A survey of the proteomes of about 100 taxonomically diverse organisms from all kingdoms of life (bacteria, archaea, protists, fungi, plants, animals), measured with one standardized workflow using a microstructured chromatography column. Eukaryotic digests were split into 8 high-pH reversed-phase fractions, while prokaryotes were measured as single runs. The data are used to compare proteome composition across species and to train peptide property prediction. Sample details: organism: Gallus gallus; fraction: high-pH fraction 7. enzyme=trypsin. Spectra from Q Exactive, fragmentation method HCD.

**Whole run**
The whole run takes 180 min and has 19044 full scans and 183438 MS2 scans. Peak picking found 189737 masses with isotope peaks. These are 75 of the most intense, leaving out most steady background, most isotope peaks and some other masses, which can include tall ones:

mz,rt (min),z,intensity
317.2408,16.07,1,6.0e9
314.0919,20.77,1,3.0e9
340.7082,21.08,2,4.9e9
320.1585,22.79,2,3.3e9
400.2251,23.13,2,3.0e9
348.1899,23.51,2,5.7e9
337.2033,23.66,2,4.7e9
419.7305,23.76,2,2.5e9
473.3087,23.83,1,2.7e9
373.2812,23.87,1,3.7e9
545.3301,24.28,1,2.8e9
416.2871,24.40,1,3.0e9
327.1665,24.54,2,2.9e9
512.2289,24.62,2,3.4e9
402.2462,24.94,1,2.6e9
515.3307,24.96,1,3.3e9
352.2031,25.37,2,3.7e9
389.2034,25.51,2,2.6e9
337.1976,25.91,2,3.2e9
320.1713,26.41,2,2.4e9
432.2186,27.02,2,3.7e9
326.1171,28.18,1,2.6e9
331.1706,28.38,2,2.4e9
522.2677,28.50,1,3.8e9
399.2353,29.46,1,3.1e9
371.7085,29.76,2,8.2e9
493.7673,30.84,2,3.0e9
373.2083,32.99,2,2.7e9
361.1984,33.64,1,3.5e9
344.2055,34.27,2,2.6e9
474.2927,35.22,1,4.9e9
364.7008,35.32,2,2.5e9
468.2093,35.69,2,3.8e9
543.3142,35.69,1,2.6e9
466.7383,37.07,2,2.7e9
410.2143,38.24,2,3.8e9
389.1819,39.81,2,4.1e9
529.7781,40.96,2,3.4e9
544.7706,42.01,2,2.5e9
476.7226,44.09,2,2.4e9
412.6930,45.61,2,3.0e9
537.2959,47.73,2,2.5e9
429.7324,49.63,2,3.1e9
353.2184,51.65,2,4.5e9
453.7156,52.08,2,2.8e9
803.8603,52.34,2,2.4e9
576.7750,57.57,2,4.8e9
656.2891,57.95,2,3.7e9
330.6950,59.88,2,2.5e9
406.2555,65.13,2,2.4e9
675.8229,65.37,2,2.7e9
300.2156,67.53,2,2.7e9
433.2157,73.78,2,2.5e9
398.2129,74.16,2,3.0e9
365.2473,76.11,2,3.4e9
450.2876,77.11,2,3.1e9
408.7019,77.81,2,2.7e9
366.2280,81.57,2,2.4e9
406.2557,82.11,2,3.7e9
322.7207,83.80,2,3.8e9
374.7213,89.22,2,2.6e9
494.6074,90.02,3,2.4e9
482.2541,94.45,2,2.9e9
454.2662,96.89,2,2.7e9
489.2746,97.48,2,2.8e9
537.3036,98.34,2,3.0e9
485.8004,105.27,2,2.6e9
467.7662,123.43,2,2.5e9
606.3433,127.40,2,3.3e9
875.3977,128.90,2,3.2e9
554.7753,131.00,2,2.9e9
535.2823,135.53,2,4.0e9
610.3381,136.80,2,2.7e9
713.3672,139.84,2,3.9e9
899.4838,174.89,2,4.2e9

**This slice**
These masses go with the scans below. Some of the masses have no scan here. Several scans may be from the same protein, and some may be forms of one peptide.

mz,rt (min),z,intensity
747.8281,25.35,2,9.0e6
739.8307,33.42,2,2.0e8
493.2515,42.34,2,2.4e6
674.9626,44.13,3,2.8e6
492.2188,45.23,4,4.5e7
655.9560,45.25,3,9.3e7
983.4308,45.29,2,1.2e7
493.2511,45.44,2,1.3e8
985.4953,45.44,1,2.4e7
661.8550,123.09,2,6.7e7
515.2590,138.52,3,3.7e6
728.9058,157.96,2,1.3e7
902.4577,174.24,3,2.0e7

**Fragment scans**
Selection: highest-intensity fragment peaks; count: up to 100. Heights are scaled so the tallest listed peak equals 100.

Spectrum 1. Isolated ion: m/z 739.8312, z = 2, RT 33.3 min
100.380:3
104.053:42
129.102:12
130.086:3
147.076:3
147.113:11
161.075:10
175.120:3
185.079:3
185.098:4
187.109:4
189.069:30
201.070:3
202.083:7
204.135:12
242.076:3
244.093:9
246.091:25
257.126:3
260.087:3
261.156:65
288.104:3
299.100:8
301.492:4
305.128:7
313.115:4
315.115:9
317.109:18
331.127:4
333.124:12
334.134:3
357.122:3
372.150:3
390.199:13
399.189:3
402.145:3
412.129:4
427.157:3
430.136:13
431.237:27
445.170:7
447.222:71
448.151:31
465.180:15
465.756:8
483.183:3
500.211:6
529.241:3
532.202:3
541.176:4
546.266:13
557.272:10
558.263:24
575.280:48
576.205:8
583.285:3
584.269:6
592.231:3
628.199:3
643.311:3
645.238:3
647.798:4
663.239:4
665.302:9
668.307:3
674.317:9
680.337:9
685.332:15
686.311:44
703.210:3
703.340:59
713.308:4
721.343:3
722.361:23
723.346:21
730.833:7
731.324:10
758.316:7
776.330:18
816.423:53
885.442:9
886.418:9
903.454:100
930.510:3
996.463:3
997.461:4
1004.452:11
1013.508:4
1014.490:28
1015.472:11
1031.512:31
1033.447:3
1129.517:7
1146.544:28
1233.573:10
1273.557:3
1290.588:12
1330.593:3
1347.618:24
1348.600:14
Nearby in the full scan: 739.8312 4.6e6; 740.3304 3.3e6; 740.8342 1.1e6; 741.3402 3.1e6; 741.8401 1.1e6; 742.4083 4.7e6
Marked peaks: y1+ = 147.113 | y2+ = 204.135 | y3+ = 261.156 | y4+ = 390.199 | y5+ = 447.222 | y6+ = 575.280 | y7+ = 703.340 | y8+ = 816.423 | y9+ = 903.454 | y10+ = 1031.512 | y11+ = 1146.544 | y12+ = 1233.573 | y13+ = 1290.588 | y14+ = 1347.618 | y14++ = 674.317 | b2+ = 189.069 | b3+ = 246.091 | b4+ = 333.124 | b5+ = 448.151 | b6+ = 576.205 | b7+ = 663.239 | b8+ = 776.330 | y1-H2O+ = 129.102 | y1-NH3+ = 130.086 | y2-NH3+ = 187.109 | y6-H2O+ = 557.272 | y7-H2O+ = 685.332 | y7-NH3+ = 686.311 | y9-H2O+ = 885.442 | y10-H2O+ = 1013.508 | y10-NH3+ = 1014.490 | y11-NH3+ = 1129.517 | y13-NH3+ = 1273.557 | y14-NH3+ = 1330.593 | y14-H2O++ = 665.302 | b4-H2O+ = 315.115 | b5-H2O+ = 430.136 | b8-H2O+ = 758.316 | a2+ = 161.075 | a4+ = 305.128 | parent-H2O++ = 730.833 | parent-NH3++ = 731.324 | int. GGS = 202.083 | int. GSD-H2O = 242.076 | int. DQ = 244.093 | int. QQ = 257.126 | int. GSD = 260.087 | int. SDQ-H2O = 313.115 | int. GGSD = 317.109 | int. SDQ = 331.127 | int. QGEG = 372.150 | immonium M = 104.053
ID: MGGSDQSLQQGEGGK
Probability correct: 99%

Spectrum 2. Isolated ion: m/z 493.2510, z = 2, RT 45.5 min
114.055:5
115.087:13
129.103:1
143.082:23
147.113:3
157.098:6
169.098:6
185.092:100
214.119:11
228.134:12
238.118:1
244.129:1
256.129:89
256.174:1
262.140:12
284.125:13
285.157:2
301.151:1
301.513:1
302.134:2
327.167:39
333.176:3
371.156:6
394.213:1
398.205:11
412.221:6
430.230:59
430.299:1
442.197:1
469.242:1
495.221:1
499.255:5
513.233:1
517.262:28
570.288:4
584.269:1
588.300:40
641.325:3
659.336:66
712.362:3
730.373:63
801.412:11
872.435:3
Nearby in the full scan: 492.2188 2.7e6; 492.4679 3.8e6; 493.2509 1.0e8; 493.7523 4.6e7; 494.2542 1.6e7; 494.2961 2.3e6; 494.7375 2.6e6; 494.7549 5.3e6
Marked peaks: y1+ = 147.113 | y2+ = 262.140 | y3+ = 333.176 | y4+ = 430.230 | y5+ = 517.262 | y6+ = 588.300 | y7+ = 659.336 | y8+ = 730.373 | y9+ = 801.412 | b1+ = 114.055 | b2+ = 185.092 | b3+ = 256.129 | b4+ = 327.167 | b5+ = 398.205 | b6+ = 469.242 | y1-H2O+ = 129.103 | y2-H2O+ = 244.129 | y4-H2O+ = 412.221 | y5-H2O+ = 499.255 | y6-H2O+ = 570.288 | y7-H2O+ = 641.325 | y8-H2O+ = 712.362 | b3-H2O+ = 238.118 | a2+ = 157.098 | a3+ = 228.134 | int. AA-CO = 115.087 | int. AA = 143.082 | int. PA = 169.098 | int. AAA = 214.119 | int. PAD = 284.125 | int. AAAA = 285.157 | int. AAAS = 301.151 | int. SPAD = 371.156
ID: [Acetyl]-AAAAAASPADK
Probability correct: 99%

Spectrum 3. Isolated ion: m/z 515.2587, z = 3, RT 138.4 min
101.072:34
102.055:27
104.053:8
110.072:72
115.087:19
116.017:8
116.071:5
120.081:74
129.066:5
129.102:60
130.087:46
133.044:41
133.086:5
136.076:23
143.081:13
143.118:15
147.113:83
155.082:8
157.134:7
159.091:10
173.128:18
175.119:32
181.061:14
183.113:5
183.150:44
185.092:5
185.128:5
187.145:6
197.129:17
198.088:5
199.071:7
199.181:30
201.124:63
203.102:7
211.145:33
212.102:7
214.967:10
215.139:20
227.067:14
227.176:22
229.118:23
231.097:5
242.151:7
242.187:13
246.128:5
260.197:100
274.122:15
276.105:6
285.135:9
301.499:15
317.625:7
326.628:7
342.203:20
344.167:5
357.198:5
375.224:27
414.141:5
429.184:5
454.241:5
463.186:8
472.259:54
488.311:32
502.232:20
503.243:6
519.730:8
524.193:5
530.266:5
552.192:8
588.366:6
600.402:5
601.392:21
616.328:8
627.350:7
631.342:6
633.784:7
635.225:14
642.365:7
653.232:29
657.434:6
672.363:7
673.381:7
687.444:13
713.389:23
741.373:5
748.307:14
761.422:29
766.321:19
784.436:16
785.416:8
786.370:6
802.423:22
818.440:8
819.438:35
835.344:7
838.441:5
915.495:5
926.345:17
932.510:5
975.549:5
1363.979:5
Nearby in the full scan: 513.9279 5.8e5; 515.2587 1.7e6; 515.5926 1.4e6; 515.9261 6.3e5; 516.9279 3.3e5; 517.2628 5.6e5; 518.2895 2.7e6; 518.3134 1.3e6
Marked peaks: y1+ = 147.113 | y2+ = 260.197 | y3+ = 375.224 | y4+ = 488.311 | y5+ = 601.392 | y6+ = 761.422 | y8+ = 975.549 | y1-H2O+ = 129.102 | y1-NH3+ = 130.087 | y2-H2O+ = 242.187 | b2-NH3+ = 227.067 | b4-H2O+ = 414.141 | b5-NH3+ = 552.192 | b5-H2O++ = 276.105 | b6-NH3+ = 653.232 | b6-H2O++ = 326.628 | b7-NH3+ = 766.321 | b8-NH3+ = 926.345 | b8-H2O++ = 463.186 | b9-H2O++ = 519.730 | b11-H2O++ = 633.784 | a1+ = 102.055 | int. LLD = 342.203 | int. C[Carbamidomethyl]LLD = 502.232 | immonium M = 104.053 | immonium H = 110.072 | immonium C(cam) = 133.044
ID: ENGMHTLC[Carbamidomethyl]LLDIK
Probability correct: 98%

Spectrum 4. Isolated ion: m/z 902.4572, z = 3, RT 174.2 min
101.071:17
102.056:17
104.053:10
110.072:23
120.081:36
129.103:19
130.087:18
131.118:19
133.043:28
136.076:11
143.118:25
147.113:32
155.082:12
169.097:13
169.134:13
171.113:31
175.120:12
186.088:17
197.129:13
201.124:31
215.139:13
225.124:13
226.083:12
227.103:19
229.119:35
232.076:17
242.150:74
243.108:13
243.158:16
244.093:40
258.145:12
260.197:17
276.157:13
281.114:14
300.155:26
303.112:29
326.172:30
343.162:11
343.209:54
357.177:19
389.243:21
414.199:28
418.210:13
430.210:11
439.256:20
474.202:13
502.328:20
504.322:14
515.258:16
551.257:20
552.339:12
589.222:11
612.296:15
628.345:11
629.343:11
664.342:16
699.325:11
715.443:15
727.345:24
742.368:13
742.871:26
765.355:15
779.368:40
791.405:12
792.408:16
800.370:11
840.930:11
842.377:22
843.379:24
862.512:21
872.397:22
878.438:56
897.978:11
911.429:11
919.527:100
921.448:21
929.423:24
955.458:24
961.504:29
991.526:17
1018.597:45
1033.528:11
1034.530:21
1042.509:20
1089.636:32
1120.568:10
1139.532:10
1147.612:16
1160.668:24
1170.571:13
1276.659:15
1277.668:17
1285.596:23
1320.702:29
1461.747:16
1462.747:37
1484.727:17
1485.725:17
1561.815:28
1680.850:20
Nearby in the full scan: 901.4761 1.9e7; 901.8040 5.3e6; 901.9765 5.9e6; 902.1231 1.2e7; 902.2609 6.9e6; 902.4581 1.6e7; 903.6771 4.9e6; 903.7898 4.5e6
Marked peaks: y1+ = 147.113 | y2+ = 276.157 | y3+ = 389.243 | y4+ = 502.328 | y6+ = 715.443 | y7+ = 862.512 | y8+ = 919.527 | y9+ = 1018.597 | y10+ = 1089.636 | y11+ = 1160.668 | y12+ = 1320.702 | b2+ = 171.113 | b3+ = 300.155 | b4+ = 414.199 | b6+ = 612.296 | b7+ = 699.325 | b8+ = 800.370 | b9+ = 929.423 | b10+ = 1042.509 | b11+ = 1170.571 | b12+ = 1285.596 | y1-H2O+ = 129.103 | y1-NH3+ = 130.087 | y2-H2O+ = 258.145 | b9-H2O+ = 911.429 | a2+ = 143.118 | int. AAV = 242.150 | int. C[Carbamidomethyl]AA = 303.112 | int. VEN = 343.162 | int. IQD = 357.177 | int. VGFN = 418.210 | immonium Q = 101.071 | immonium E = 102.056 | immonium F = 120.081 | immonium C(cam) = 133.043
ID: AVENPTSTEIQDVC[Carbamidomethyl]AAVGFNVLLEK isolated at M+1
Probability correct: 99%

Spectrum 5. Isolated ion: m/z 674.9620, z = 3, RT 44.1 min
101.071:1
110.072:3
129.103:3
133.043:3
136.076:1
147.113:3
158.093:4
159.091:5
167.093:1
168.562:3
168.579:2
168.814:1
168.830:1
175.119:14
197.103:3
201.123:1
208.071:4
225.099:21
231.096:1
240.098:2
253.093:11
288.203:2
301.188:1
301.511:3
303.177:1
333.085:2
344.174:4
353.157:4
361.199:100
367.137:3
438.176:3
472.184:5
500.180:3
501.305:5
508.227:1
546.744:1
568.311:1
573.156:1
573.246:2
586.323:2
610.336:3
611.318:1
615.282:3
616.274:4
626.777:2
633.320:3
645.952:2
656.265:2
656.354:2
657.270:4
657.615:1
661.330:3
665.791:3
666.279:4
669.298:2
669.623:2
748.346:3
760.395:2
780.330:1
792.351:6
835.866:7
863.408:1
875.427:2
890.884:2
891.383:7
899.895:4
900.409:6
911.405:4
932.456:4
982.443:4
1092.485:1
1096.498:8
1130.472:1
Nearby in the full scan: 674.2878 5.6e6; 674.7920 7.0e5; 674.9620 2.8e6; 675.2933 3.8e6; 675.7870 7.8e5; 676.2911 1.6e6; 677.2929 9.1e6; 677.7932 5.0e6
Marked peaks: y7+ = 900.409 | y8++ = 508.227 | y9+ = 1130.472 | y13++ = 792.351 | y14++ = 835.866 | y15++ = 899.895 | y16+++ = 645.952 | b2+ = 225.099 | b3+ = 353.157 | b6+ = 666.279 | b7+ = 780.330 | y15-H2O++ = 890.884 | y15-NH3++ = 891.383 | a2+ = 197.103 | immonium Q = 101.071 | immonium H = 110.072
ID: SHQSPENLDDH[Carbamidomethyl]REDTSV
Probability correct: 50%
Alternative assignments: SHQSPENLDDHRE[Carbamidomethyl]DTSV, probability 10%; something else, probability 40%
The peaks do not settle the modification site.

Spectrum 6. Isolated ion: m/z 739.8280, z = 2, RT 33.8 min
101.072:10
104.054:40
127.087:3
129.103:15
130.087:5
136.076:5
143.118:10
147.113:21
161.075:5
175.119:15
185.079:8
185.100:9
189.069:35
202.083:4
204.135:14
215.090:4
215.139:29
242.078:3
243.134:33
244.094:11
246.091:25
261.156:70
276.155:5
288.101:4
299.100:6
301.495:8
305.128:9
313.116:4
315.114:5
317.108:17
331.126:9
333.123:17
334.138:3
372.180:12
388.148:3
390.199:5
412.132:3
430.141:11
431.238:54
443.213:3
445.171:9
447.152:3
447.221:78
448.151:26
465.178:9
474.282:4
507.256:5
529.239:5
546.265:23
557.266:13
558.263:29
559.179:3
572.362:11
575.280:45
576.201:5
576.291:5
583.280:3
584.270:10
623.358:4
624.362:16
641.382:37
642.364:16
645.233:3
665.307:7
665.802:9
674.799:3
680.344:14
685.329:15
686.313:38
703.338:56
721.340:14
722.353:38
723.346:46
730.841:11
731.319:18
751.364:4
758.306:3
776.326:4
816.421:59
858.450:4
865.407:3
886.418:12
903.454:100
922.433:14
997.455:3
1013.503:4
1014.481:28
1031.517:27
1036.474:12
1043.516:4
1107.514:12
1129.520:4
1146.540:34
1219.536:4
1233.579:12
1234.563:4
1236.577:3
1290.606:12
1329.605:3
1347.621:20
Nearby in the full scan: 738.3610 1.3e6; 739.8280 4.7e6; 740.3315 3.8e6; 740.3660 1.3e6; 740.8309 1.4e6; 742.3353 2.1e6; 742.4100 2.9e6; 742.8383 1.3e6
The same precursor as scan 1. Recurring here: that scan's y7+, y8+, y9+, y10+, y11+, y12+, y13+ and y14+.
Marked peaks: y1+ = 147.113 | y2+ = 204.135 | y3+ = 261.156 | y4+ = 390.199 | y5+ = 447.221 | y6+ = 575.280 | y7+ = 703.338 | y8+ = 816.421 | y9+ = 903.454 | y10+ = 1031.517 | y11+ = 1146.540 | y12+ = 1233.579 | y13+ = 1290.606 | y14+ = 1347.621 | b2+ = 189.069 | b3+ = 246.091 | b4+ = 333.123 | b5+ = 448.151 | b8+ = 776.326 | y1-H2O+ = 129.103 | y1-NH3+ = 130.087 | y6-H2O+ = 557.266 | y7-H2O+ = 685.329 | y7-NH3+ = 686.313 | y10-H2O+ = 1013.503 | y10-NH3+ = 1014.481 | y10-H2O++ = 507.256 | y11-NH3+ = 1129.520 | y14-H2O+ = 1329.605 | y14-H2O++ = 665.307 | y14-NH3++ = 665.802 | b4-H2O+ = 315.114 | b5-H2O+ = 430.141 | b6-NH3+ = 559.179 | b7-H2O+ = 645.233 | a2+ = 161.075 | a4+ = 305.128 | parent-NH3++ = 731.319 | int. GGS = 202.083 | int. DQ = 244.094 | int. SDQ-H2O = 313.116 | int. GGSD = 317.108 | int. SDQ = 331.126 | int. GSDQ = 388.148 | immonium Q = 101.072 | immonium M = 104.054
ID: MGGSDQSLQQGEGGK
Probability correct: 99%

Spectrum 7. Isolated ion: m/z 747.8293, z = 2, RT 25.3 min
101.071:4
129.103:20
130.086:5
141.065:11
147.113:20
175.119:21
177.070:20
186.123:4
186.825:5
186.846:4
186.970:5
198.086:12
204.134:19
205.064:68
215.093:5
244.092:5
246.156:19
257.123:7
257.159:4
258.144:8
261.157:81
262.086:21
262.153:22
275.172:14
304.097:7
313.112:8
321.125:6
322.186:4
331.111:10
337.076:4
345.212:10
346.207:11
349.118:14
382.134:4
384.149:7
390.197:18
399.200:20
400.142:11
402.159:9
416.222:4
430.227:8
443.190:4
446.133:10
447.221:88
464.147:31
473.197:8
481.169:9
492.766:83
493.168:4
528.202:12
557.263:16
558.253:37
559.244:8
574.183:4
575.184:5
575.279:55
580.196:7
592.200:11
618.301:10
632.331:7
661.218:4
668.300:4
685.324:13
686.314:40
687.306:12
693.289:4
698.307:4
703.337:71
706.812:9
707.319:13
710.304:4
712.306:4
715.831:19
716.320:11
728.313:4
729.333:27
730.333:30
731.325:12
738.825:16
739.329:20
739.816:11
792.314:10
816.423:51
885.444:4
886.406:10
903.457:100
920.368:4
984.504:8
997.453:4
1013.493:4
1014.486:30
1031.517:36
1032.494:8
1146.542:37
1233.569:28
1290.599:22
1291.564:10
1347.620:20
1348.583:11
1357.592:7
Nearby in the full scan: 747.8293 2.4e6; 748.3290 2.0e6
Relative to scan 1, the neutral mass is about 16.00 Da heavier. The peaks in common include scan 1's y7+, y8+, y9+, y10+, y11+, y12+, y13+ and y14+. Moved by the same mass: that scan's b2+ to 205.064, b3+ to 262.086, b4+ to 349.118, b5+ to 464.147, b6+ to 592.200.
Marked peaks: y1+ = 147.113 | y2+ = 204.134 | y3+ = 261.157 | y4+ = 390.197 | y5+ = 447.221 | y6+ = 575.279 | y7+ = 703.337 | y8+ = 816.423 | y9+ = 903.457 | y10+ = 1031.517 | y11+ = 1146.542 | y12+ = 1233.569 | y13+ = 1290.599 | y14+ = 1347.620 | b2+ = 205.064 | b3+ = 262.086 | b4+ = 349.118 | b5+ = 464.147 | b6+ = 592.200 | b8+ = 792.314 | b9+ = 920.368 | y1-H2O+ = 129.103 | y1-NH3+ = 130.086 | y2-H2O+ = 186.123 | y6-H2O+ = 557.263 | y6-NH3+ = 558.253 | y7-H2O+ = 685.324 | y7-NH3+ = 686.314 | y9-H2O+ = 885.444 | y10-H2O+ = 1013.493 | y10-NH3+ = 1014.486 | b2-CH4SO+ = 141.065 | b3-CH4SO+ = 198.086 | b4-H2O+ = 331.111 | b5-H2O+ = 446.133 | b6-CH4SO+ = 528.202 | b6-NH3+ = 575.184 | b7-H2O+ = 661.218 | a2+ = 177.070 | a4+ = 321.125 | parent-CH4SO++ = 715.831 | parent-H2O++ = 738.825 | int. DQ = 244.092 | int. QQ = 257.123 | int. QQGE = 443.190 | immonium Q = 101.071 | parent-H2O++ M+1 = 739.329
ID: M[Oxidation]GGSDQSLQQGEGGK
Probability correct: 99%

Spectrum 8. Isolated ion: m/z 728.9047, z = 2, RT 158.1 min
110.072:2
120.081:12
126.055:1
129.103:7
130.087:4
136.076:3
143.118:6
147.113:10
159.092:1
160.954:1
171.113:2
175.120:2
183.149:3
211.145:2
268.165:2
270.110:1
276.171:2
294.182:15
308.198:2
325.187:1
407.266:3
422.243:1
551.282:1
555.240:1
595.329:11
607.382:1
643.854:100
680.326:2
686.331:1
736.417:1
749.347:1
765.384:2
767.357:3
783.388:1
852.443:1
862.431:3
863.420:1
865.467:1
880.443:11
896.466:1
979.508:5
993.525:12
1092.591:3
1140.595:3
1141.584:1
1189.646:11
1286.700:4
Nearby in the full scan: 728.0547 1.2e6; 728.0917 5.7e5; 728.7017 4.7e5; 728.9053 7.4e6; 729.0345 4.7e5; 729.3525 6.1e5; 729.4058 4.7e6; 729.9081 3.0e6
Marked peaks: y1+ = 147.113 | y2+ = 294.182 | y3+ = 407.266 | y5+ = 607.382 | y6+ = 736.417 | y7+ = 865.467 | y8+ = 979.508 | y9+ = 1092.591 | y10+ = 1189.646 | y10++ = 595.329 | y11+ = 1286.700 | y11++ = 643.854 | b2+ = 171.113 | b3+ = 268.165 | y1-H2O+ = 129.103 | y1-NH3+ = 130.087 | y2-H2O+ = 276.171 | a2+ = 143.118 | int. LP-CO = 183.149 | int. LP = 211.145 | int. LPP = 308.198 | int. PIN = 325.187 | int. PPIN = 422.243 | int. PPINE = 551.282 | int. PPINEE = 680.326 | immonium F = 120.081
ID: GLPPINEESIIFK
Probability correct: 99%

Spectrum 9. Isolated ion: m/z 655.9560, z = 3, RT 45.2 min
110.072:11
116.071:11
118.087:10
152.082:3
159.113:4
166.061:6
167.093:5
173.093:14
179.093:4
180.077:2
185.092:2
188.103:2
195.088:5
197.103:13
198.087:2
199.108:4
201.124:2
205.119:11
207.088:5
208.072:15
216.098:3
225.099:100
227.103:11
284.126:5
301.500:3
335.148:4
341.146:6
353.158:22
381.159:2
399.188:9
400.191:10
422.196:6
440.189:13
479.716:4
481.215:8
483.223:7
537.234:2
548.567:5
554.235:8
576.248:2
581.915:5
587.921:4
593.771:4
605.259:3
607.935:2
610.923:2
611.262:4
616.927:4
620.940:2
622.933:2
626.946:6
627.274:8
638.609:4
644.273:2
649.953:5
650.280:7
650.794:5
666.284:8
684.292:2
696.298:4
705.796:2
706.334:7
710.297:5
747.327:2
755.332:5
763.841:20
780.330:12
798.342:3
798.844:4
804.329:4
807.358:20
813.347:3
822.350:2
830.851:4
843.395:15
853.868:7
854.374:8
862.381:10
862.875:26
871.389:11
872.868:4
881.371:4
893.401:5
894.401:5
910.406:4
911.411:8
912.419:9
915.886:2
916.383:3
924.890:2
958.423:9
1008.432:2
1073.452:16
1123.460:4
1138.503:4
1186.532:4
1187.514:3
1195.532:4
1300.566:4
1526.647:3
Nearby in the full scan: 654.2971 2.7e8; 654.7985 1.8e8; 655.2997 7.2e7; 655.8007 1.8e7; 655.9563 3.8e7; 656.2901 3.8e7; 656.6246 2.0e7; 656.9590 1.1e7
Marked peaks: y1+ = 118.087 | y2+ = 205.119 | y6+ = 706.334 | y7+ = 843.395 | y7++ = 422.196 | y8+ = 958.423 | y8++ = 479.716 | y9+ = 1073.452 | y10+ = 1186.532 | y10++ = 593.771 | y11+ = 1300.566 | y11++ = 650.794 | y13++ = 763.841 | y14++ = 807.358 | y15++ = 871.389 | y16+++ = 626.946 | b2+ = 225.099 | b3+ = 353.158 | b4+ = 440.189 | b5+ = 537.234 | b6+ = 666.284 | b7+ = 780.330 | b8+ = 893.401 | b9+ = 1008.432 | b10+ = 1123.460 | b14++ = 830.851 | b15++ = 881.371 | b16++ = 924.890 | y13-NH3++ = 755.332 | y14-H2O++ = 798.342 | y14-NH3++ = 798.844 | y15-H2O++ = 862.381 | y15-NH3++ = 862.875 | b2-H2O+ = 207.088 | b3-H2O+ = 335.148 | b14-NH3++ = 822.350 | b15-NH3++ = 872.868 | b16-H2O++ = 915.886 | b16-NH3++ = 916.383 | a2+ = 197.103 | parent-H2O+++ = 649.953 | parent-NH3+++ = 650.280 | int. SP = 185.092 | int. QS-CO = 188.103 | int. QS-H2O = 198.087 | int. PE-CO = 199.108 | int. QS = 216.098 | int. PE = 227.103 | int. PEN = 341.146 | immonium H = 110.072 | y16+++ M+1 = 627.274 | b8+ M+1 = 894.401
ID: SHQSPENLDDHREDTSV
Probability correct: 99%

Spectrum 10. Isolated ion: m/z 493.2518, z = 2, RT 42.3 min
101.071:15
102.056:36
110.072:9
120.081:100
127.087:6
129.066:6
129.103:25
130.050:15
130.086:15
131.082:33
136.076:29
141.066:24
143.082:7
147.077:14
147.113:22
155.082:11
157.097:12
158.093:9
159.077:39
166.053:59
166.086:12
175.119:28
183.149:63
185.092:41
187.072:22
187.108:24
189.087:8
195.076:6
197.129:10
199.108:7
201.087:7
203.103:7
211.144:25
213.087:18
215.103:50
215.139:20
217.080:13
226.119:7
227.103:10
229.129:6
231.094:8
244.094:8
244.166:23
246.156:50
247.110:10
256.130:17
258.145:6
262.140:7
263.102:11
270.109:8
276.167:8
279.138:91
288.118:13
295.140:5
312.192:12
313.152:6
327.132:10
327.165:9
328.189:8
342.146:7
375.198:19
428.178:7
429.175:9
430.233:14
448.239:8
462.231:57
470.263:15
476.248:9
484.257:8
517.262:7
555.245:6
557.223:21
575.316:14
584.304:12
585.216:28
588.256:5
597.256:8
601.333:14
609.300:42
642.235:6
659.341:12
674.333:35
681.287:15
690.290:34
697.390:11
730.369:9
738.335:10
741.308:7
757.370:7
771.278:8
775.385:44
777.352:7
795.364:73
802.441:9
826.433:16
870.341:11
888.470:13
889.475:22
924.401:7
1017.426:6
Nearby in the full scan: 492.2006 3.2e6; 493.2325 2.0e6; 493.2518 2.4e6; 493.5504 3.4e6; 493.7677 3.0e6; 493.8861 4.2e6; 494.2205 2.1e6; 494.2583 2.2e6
The same precursor as scan 2, but 3 min earlier. Shared peaks include that scan's b3+, b4+, y1+, y2+, y4+, y5+, y7+ and y8+.
Marked peaks: y1+ = 147.113 | y2+ = 262.140 | y4+ = 430.233 | y5+ = 517.262 | y7+ = 659.341 | y8+ = 730.369 | b2+ = 185.092 | b3+ = 256.130 | b4+ = 327.165 | y1-H2O+ = 129.103 | y1-NH3+ = 130.086 | a2+ = 157.097
ID: [Acetyl]-AAAAAASPADK
Probability correct: 90%

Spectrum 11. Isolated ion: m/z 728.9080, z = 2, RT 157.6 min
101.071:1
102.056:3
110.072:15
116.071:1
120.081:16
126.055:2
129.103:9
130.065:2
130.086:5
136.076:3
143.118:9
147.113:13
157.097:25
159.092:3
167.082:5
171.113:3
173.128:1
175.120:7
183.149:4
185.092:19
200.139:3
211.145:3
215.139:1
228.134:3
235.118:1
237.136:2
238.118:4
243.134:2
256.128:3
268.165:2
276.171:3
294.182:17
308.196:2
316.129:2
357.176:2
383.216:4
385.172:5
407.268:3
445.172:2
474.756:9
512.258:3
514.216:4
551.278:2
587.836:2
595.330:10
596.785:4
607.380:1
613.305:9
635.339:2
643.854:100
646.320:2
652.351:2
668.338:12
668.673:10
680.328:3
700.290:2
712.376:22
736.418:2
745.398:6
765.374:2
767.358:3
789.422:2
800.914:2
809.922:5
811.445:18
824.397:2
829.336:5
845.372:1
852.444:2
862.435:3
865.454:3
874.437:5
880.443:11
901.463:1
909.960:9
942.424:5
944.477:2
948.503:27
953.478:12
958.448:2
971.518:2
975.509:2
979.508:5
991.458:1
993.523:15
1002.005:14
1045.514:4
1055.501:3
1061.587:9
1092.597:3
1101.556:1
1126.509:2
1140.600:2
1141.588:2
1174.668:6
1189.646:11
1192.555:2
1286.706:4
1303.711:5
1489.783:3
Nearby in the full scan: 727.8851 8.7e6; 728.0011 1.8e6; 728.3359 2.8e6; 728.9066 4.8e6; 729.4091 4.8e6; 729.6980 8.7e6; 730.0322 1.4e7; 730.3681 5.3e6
The same precursor as scan 8. Recurring here: scan 8's y6+, y7+, y8+, y9+, y10+, y10++, y11+ and y11++.
Marked peaks: y1+ = 147.113 | y2+ = 294.182 | y3+ = 407.268 | y5+ = 607.380 | y6+ = 736.418 | y7+ = 865.454 | y8+ = 979.508 | y9+ = 1092.597 | y10+ = 1189.646 | y10++ = 595.330 | y11+ = 1286.706 | y11++ = 643.854 | b2+ = 171.113 | b3+ = 268.165 | y1-H2O+ = 129.103 | y1-NH3+ = 130.086 | y2-H2O+ = 276.171 | y11-NH3++ = 635.339 | a2+ = 143.118 | int. LPP = 308.196 | int. INE = 357.176 | int. PPINEE = 680.328 | immonium E = 102.056 | immonium F = 120.081
ID: GLPPINEESIIFK
Probability correct: 99%

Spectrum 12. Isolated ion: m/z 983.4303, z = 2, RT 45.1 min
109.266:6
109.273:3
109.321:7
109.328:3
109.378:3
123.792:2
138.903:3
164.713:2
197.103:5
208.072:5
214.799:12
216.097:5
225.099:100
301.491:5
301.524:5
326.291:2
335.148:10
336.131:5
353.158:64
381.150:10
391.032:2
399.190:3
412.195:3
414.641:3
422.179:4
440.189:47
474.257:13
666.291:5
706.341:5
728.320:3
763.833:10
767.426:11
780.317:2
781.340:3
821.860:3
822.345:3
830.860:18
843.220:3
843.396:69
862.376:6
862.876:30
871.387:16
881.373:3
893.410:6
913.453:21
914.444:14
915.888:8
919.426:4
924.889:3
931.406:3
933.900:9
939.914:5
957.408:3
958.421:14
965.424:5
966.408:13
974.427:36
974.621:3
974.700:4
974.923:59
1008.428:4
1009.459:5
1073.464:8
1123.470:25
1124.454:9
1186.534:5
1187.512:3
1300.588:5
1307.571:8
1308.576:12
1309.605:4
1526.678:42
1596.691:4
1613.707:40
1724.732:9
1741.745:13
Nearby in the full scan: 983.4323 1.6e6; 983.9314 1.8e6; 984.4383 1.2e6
Same neutral mass as scan 9, in a different charge state and at about the same time. The peaks in common include scan 9's y6+, y7+, y8+, y9+, y10+, y11+, y13++ and y15++.
Marked peaks: y6+ = 706.341 | y7+ = 843.396 | y8+ = 958.421 | y9+ = 1073.464 | y10+ = 1186.534 | y11+ = 1300.588 | y13+ = 1526.678 | y13++ = 763.833 | y14+ = 1613.707 | y15+ = 1741.745 | y15++ = 871.387 | y16++ = 939.914 | b2+ = 225.099 | b3+ = 353.158 | b4+ = 440.189 | b6+ = 666.291 | b7+ = 780.317 | b8+ = 893.410 | b9+ = 1008.428 | b10+ = 1123.470 | b14++ = 830.860 | b15++ = 881.373 | b16++ = 924.889 | y14-NH3+ = 1596.691 | y15-NH3+ = 1724.732 | y15-H2O++ = 862.376 | y15-NH3++ = 862.876 | y16-NH3++ = 931.406 | b3-H2O+ = 335.148 | b3-NH3+ = 336.131 | b4-H2O+ = 422.179 | b14-H2O++ = 821.860 | b14-NH3++ = 822.345 | b16-H2O++ = 915.888 | a2+ = 197.103 | a4+ = 412.195 | parent-H2O++ = 974.427 | parent-NH3++ = 974.923 | int. QS = 216.097
ID: SHQSPENLDDHREDTSV
Probability correct: 99%

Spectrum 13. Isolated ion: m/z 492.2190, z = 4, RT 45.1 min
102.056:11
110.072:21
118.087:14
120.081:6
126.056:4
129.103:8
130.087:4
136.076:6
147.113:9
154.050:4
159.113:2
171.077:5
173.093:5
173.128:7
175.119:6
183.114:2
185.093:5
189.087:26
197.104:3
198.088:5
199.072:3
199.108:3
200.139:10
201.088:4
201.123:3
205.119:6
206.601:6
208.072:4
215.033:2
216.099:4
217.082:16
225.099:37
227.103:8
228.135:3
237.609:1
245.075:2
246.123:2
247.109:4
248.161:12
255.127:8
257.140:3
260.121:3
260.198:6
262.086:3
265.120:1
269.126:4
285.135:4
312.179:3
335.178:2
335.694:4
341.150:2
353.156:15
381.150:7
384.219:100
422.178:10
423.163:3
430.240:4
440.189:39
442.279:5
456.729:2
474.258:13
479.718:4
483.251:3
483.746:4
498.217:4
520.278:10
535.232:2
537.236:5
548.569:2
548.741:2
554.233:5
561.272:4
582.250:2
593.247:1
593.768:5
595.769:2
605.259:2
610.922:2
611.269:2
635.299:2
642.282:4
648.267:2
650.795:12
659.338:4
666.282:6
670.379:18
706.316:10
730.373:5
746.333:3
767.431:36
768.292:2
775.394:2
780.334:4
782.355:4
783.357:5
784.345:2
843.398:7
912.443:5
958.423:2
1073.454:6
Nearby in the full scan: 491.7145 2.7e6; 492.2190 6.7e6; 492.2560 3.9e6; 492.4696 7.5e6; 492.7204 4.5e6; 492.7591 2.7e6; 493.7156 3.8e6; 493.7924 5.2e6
Same neutral mass as scan 9, at another charge and at about the same time. Recurring here: scan 9's y1+, y2+, y7+, y8+, y8++, y9+, y10++ and y11++.
Marked peaks: y1+ = 118.087 | y2+ = 205.119 | y7+ = 843.398 | y8+ = 958.423 | y8++ = 479.718 | y9+ = 1073.454 | y10++ = 593.768 | y11++ = 650.795 | b2+ = 225.099 | b3+ = 353.156 | b4+ = 440.189 | b5+ = 537.236 | b5++ = 269.126 | b6+ = 666.282 | b7+ = 780.334 | b14+++ = 554.233 | y11-NH3++ = 642.282 | y12-H2O++ = 706.316 | b4-H2O+ = 422.178 | b4-NH3+ = 423.163 | b5-H2O++ = 260.121 | b6-H2O+ = 648.267 | a2+ = 197.104 | immonium E = 102.056 | immonium H = 110.072
ID: SHQSPENLDDHREDTSV
Probability correct: 99%

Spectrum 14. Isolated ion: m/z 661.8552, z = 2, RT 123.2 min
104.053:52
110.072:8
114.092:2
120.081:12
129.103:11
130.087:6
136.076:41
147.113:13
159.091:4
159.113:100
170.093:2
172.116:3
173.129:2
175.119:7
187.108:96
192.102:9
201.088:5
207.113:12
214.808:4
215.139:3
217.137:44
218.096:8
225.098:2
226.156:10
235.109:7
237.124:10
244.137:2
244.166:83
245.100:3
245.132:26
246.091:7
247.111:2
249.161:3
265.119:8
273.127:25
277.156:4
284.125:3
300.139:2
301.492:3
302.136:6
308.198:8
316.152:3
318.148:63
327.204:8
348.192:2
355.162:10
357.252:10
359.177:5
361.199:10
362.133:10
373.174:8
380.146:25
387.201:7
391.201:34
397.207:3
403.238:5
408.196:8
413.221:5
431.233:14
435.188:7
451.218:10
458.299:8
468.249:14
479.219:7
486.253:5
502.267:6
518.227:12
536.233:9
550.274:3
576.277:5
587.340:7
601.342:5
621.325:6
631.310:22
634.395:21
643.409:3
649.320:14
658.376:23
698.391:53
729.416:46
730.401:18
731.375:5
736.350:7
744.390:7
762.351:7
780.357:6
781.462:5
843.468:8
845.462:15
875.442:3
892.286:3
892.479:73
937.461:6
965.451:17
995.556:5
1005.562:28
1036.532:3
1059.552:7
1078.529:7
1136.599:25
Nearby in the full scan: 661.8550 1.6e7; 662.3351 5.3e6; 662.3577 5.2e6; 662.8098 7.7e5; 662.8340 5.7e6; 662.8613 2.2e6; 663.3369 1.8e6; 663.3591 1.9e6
Marked peaks: y1+ = 147.113 | y2+ = 244.166 | y3+ = 357.252 | y4+ = 458.299 | y5+ = 587.340 | y6+ = 658.376 | y7+ = 729.416 | y8+ = 892.479 | y9+ = 1005.562 | y10+ = 1136.599 | b2+ = 187.108 | b3+ = 318.148 | b4+ = 431.233 | y1-H2O+ = 129.103 | y1-NH3+ = 130.087 | y2-H2O+ = 226.156 | b3-H2O+ = 300.139 | b4-H2O+ = 413.221 | a2+ = 159.113 | a4+ = 403.238 | int. AE = 201.088 | int. YA-CO = 207.113 | int. TI = 215.139 | int. ML-CO = 217.137 | int. YA = 235.109 | int. ML = 245.132 | int. LY-CO = 249.161 | int. LY = 277.156 | int. AET-H2O = 284.125 | int. AET = 302.136 | int. LYA = 348.192 | int. AAET = 373.174 | int. MLY = 408.196 | int. YAAE = 435.188 | immonium M = 104.053 | immonium Y = 136.076
ID: SVMLYAAETIPK
Probability correct: 99%
Probably mixed in: NMITQYWPDR, 2+, precursor 662.31. Ions: y1+ = 175.119 | b2+ = 246.091 | b3+ = 359.177 | y3+ = 387.201 | y7+ = 965.451 | y8+ = 1078.529

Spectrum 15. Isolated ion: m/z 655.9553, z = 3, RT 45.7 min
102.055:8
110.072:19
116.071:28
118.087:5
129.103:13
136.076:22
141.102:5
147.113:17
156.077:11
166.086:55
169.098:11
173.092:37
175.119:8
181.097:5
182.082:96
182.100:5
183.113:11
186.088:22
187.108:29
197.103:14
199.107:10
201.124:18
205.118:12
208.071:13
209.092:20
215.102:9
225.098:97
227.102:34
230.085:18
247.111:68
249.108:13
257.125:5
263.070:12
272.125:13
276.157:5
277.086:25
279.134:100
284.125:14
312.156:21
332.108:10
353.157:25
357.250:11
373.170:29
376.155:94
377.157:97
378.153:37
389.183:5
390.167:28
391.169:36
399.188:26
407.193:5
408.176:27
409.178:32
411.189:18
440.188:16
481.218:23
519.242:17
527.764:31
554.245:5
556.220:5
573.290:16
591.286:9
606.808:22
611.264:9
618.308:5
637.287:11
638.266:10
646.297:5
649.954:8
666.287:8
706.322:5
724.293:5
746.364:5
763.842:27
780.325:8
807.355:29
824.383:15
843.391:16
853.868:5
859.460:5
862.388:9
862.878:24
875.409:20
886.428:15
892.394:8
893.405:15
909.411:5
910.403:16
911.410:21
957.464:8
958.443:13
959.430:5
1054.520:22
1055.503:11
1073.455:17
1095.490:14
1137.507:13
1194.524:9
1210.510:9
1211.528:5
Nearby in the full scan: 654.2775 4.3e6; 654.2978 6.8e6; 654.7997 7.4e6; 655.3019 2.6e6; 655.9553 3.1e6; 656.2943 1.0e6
Same neutral mass as scan 12, at another charge. Shared peaks include scan 12's b3+, b4+, b6+, b7+, b8+, y7+, y9+ and y13++.
Marked peaks: y1+ = 118.087 | y2+ = 205.118 | y7+ = 843.391 | y9+ = 1073.455 | y13++ = 763.842 | y14++ = 807.355 | b2+ = 225.098 | b3+ = 353.157 | b4+ = 440.188 | b6+ = 666.287 | b7+ = 780.325 | b8+ = 893.405 | y2-H2O+ = 187.108 | y15-H2O++ = 862.388 | y15-NH3++ = 862.878 | b8-H2O+ = 875.409 | a2+ = 197.103 | parent-H2O+++ = 649.954 | immonium E = 102.055 | immonium H = 110.072
ID: SHQSPENLDDHREDTSV
Probability correct: 99%

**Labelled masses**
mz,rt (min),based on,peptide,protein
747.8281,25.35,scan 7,M[Oxidation]GGSDQSLQQGEGGK,SRP19
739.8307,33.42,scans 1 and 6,MGGSDQSLQQGEGGK,SRP19
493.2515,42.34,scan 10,[Acetyl]-AAAAAASPADK,SRP19
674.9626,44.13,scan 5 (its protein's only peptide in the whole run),SHQSPENLDDH[Carbamidomethyl]REDTSV (uncertain),"MFSD2B, if the peptide is right (rests on one peptide)"
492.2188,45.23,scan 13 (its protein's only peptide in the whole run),SHQSPENLDDHREDTSV,MFSD2B (rests on one peptide)
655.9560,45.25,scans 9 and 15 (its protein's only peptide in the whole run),SHQSPENLDDHREDTSV,MFSD2B (rests on one peptide)
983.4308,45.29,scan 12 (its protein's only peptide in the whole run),SHQSPENLDDHREDTSV,MFSD2B (rests on one peptide)
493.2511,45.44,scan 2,[Acetyl]-AAAAAASPADK,SRP19
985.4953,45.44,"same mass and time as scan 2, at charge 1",[Acetyl]-AAAAAASPADK,SRP19
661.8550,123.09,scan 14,SVMLYAAETIPK,SRP19
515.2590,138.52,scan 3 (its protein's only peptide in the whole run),ENGMHTLC[Carbamidomethyl]LLDIK,Dph5 (rests on one peptide)
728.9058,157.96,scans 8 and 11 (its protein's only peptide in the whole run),GLPPINEESIIFK,NAF1 (rests on one peptide)
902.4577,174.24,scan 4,AVENPTSTEIQDVC[Carbamidomethyl]AAVGFNVLLEK isolated at M+1,SRP19

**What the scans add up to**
- Scans 1, 2, 4, 6, 7, 10 and 14: 4 peptides of Signal recognition particle 19 kDa protein (SRP19, A0A8V0XT91). These scans cover residues 2-12, 40-64, 103-114 and 122-136 of its 173 residues.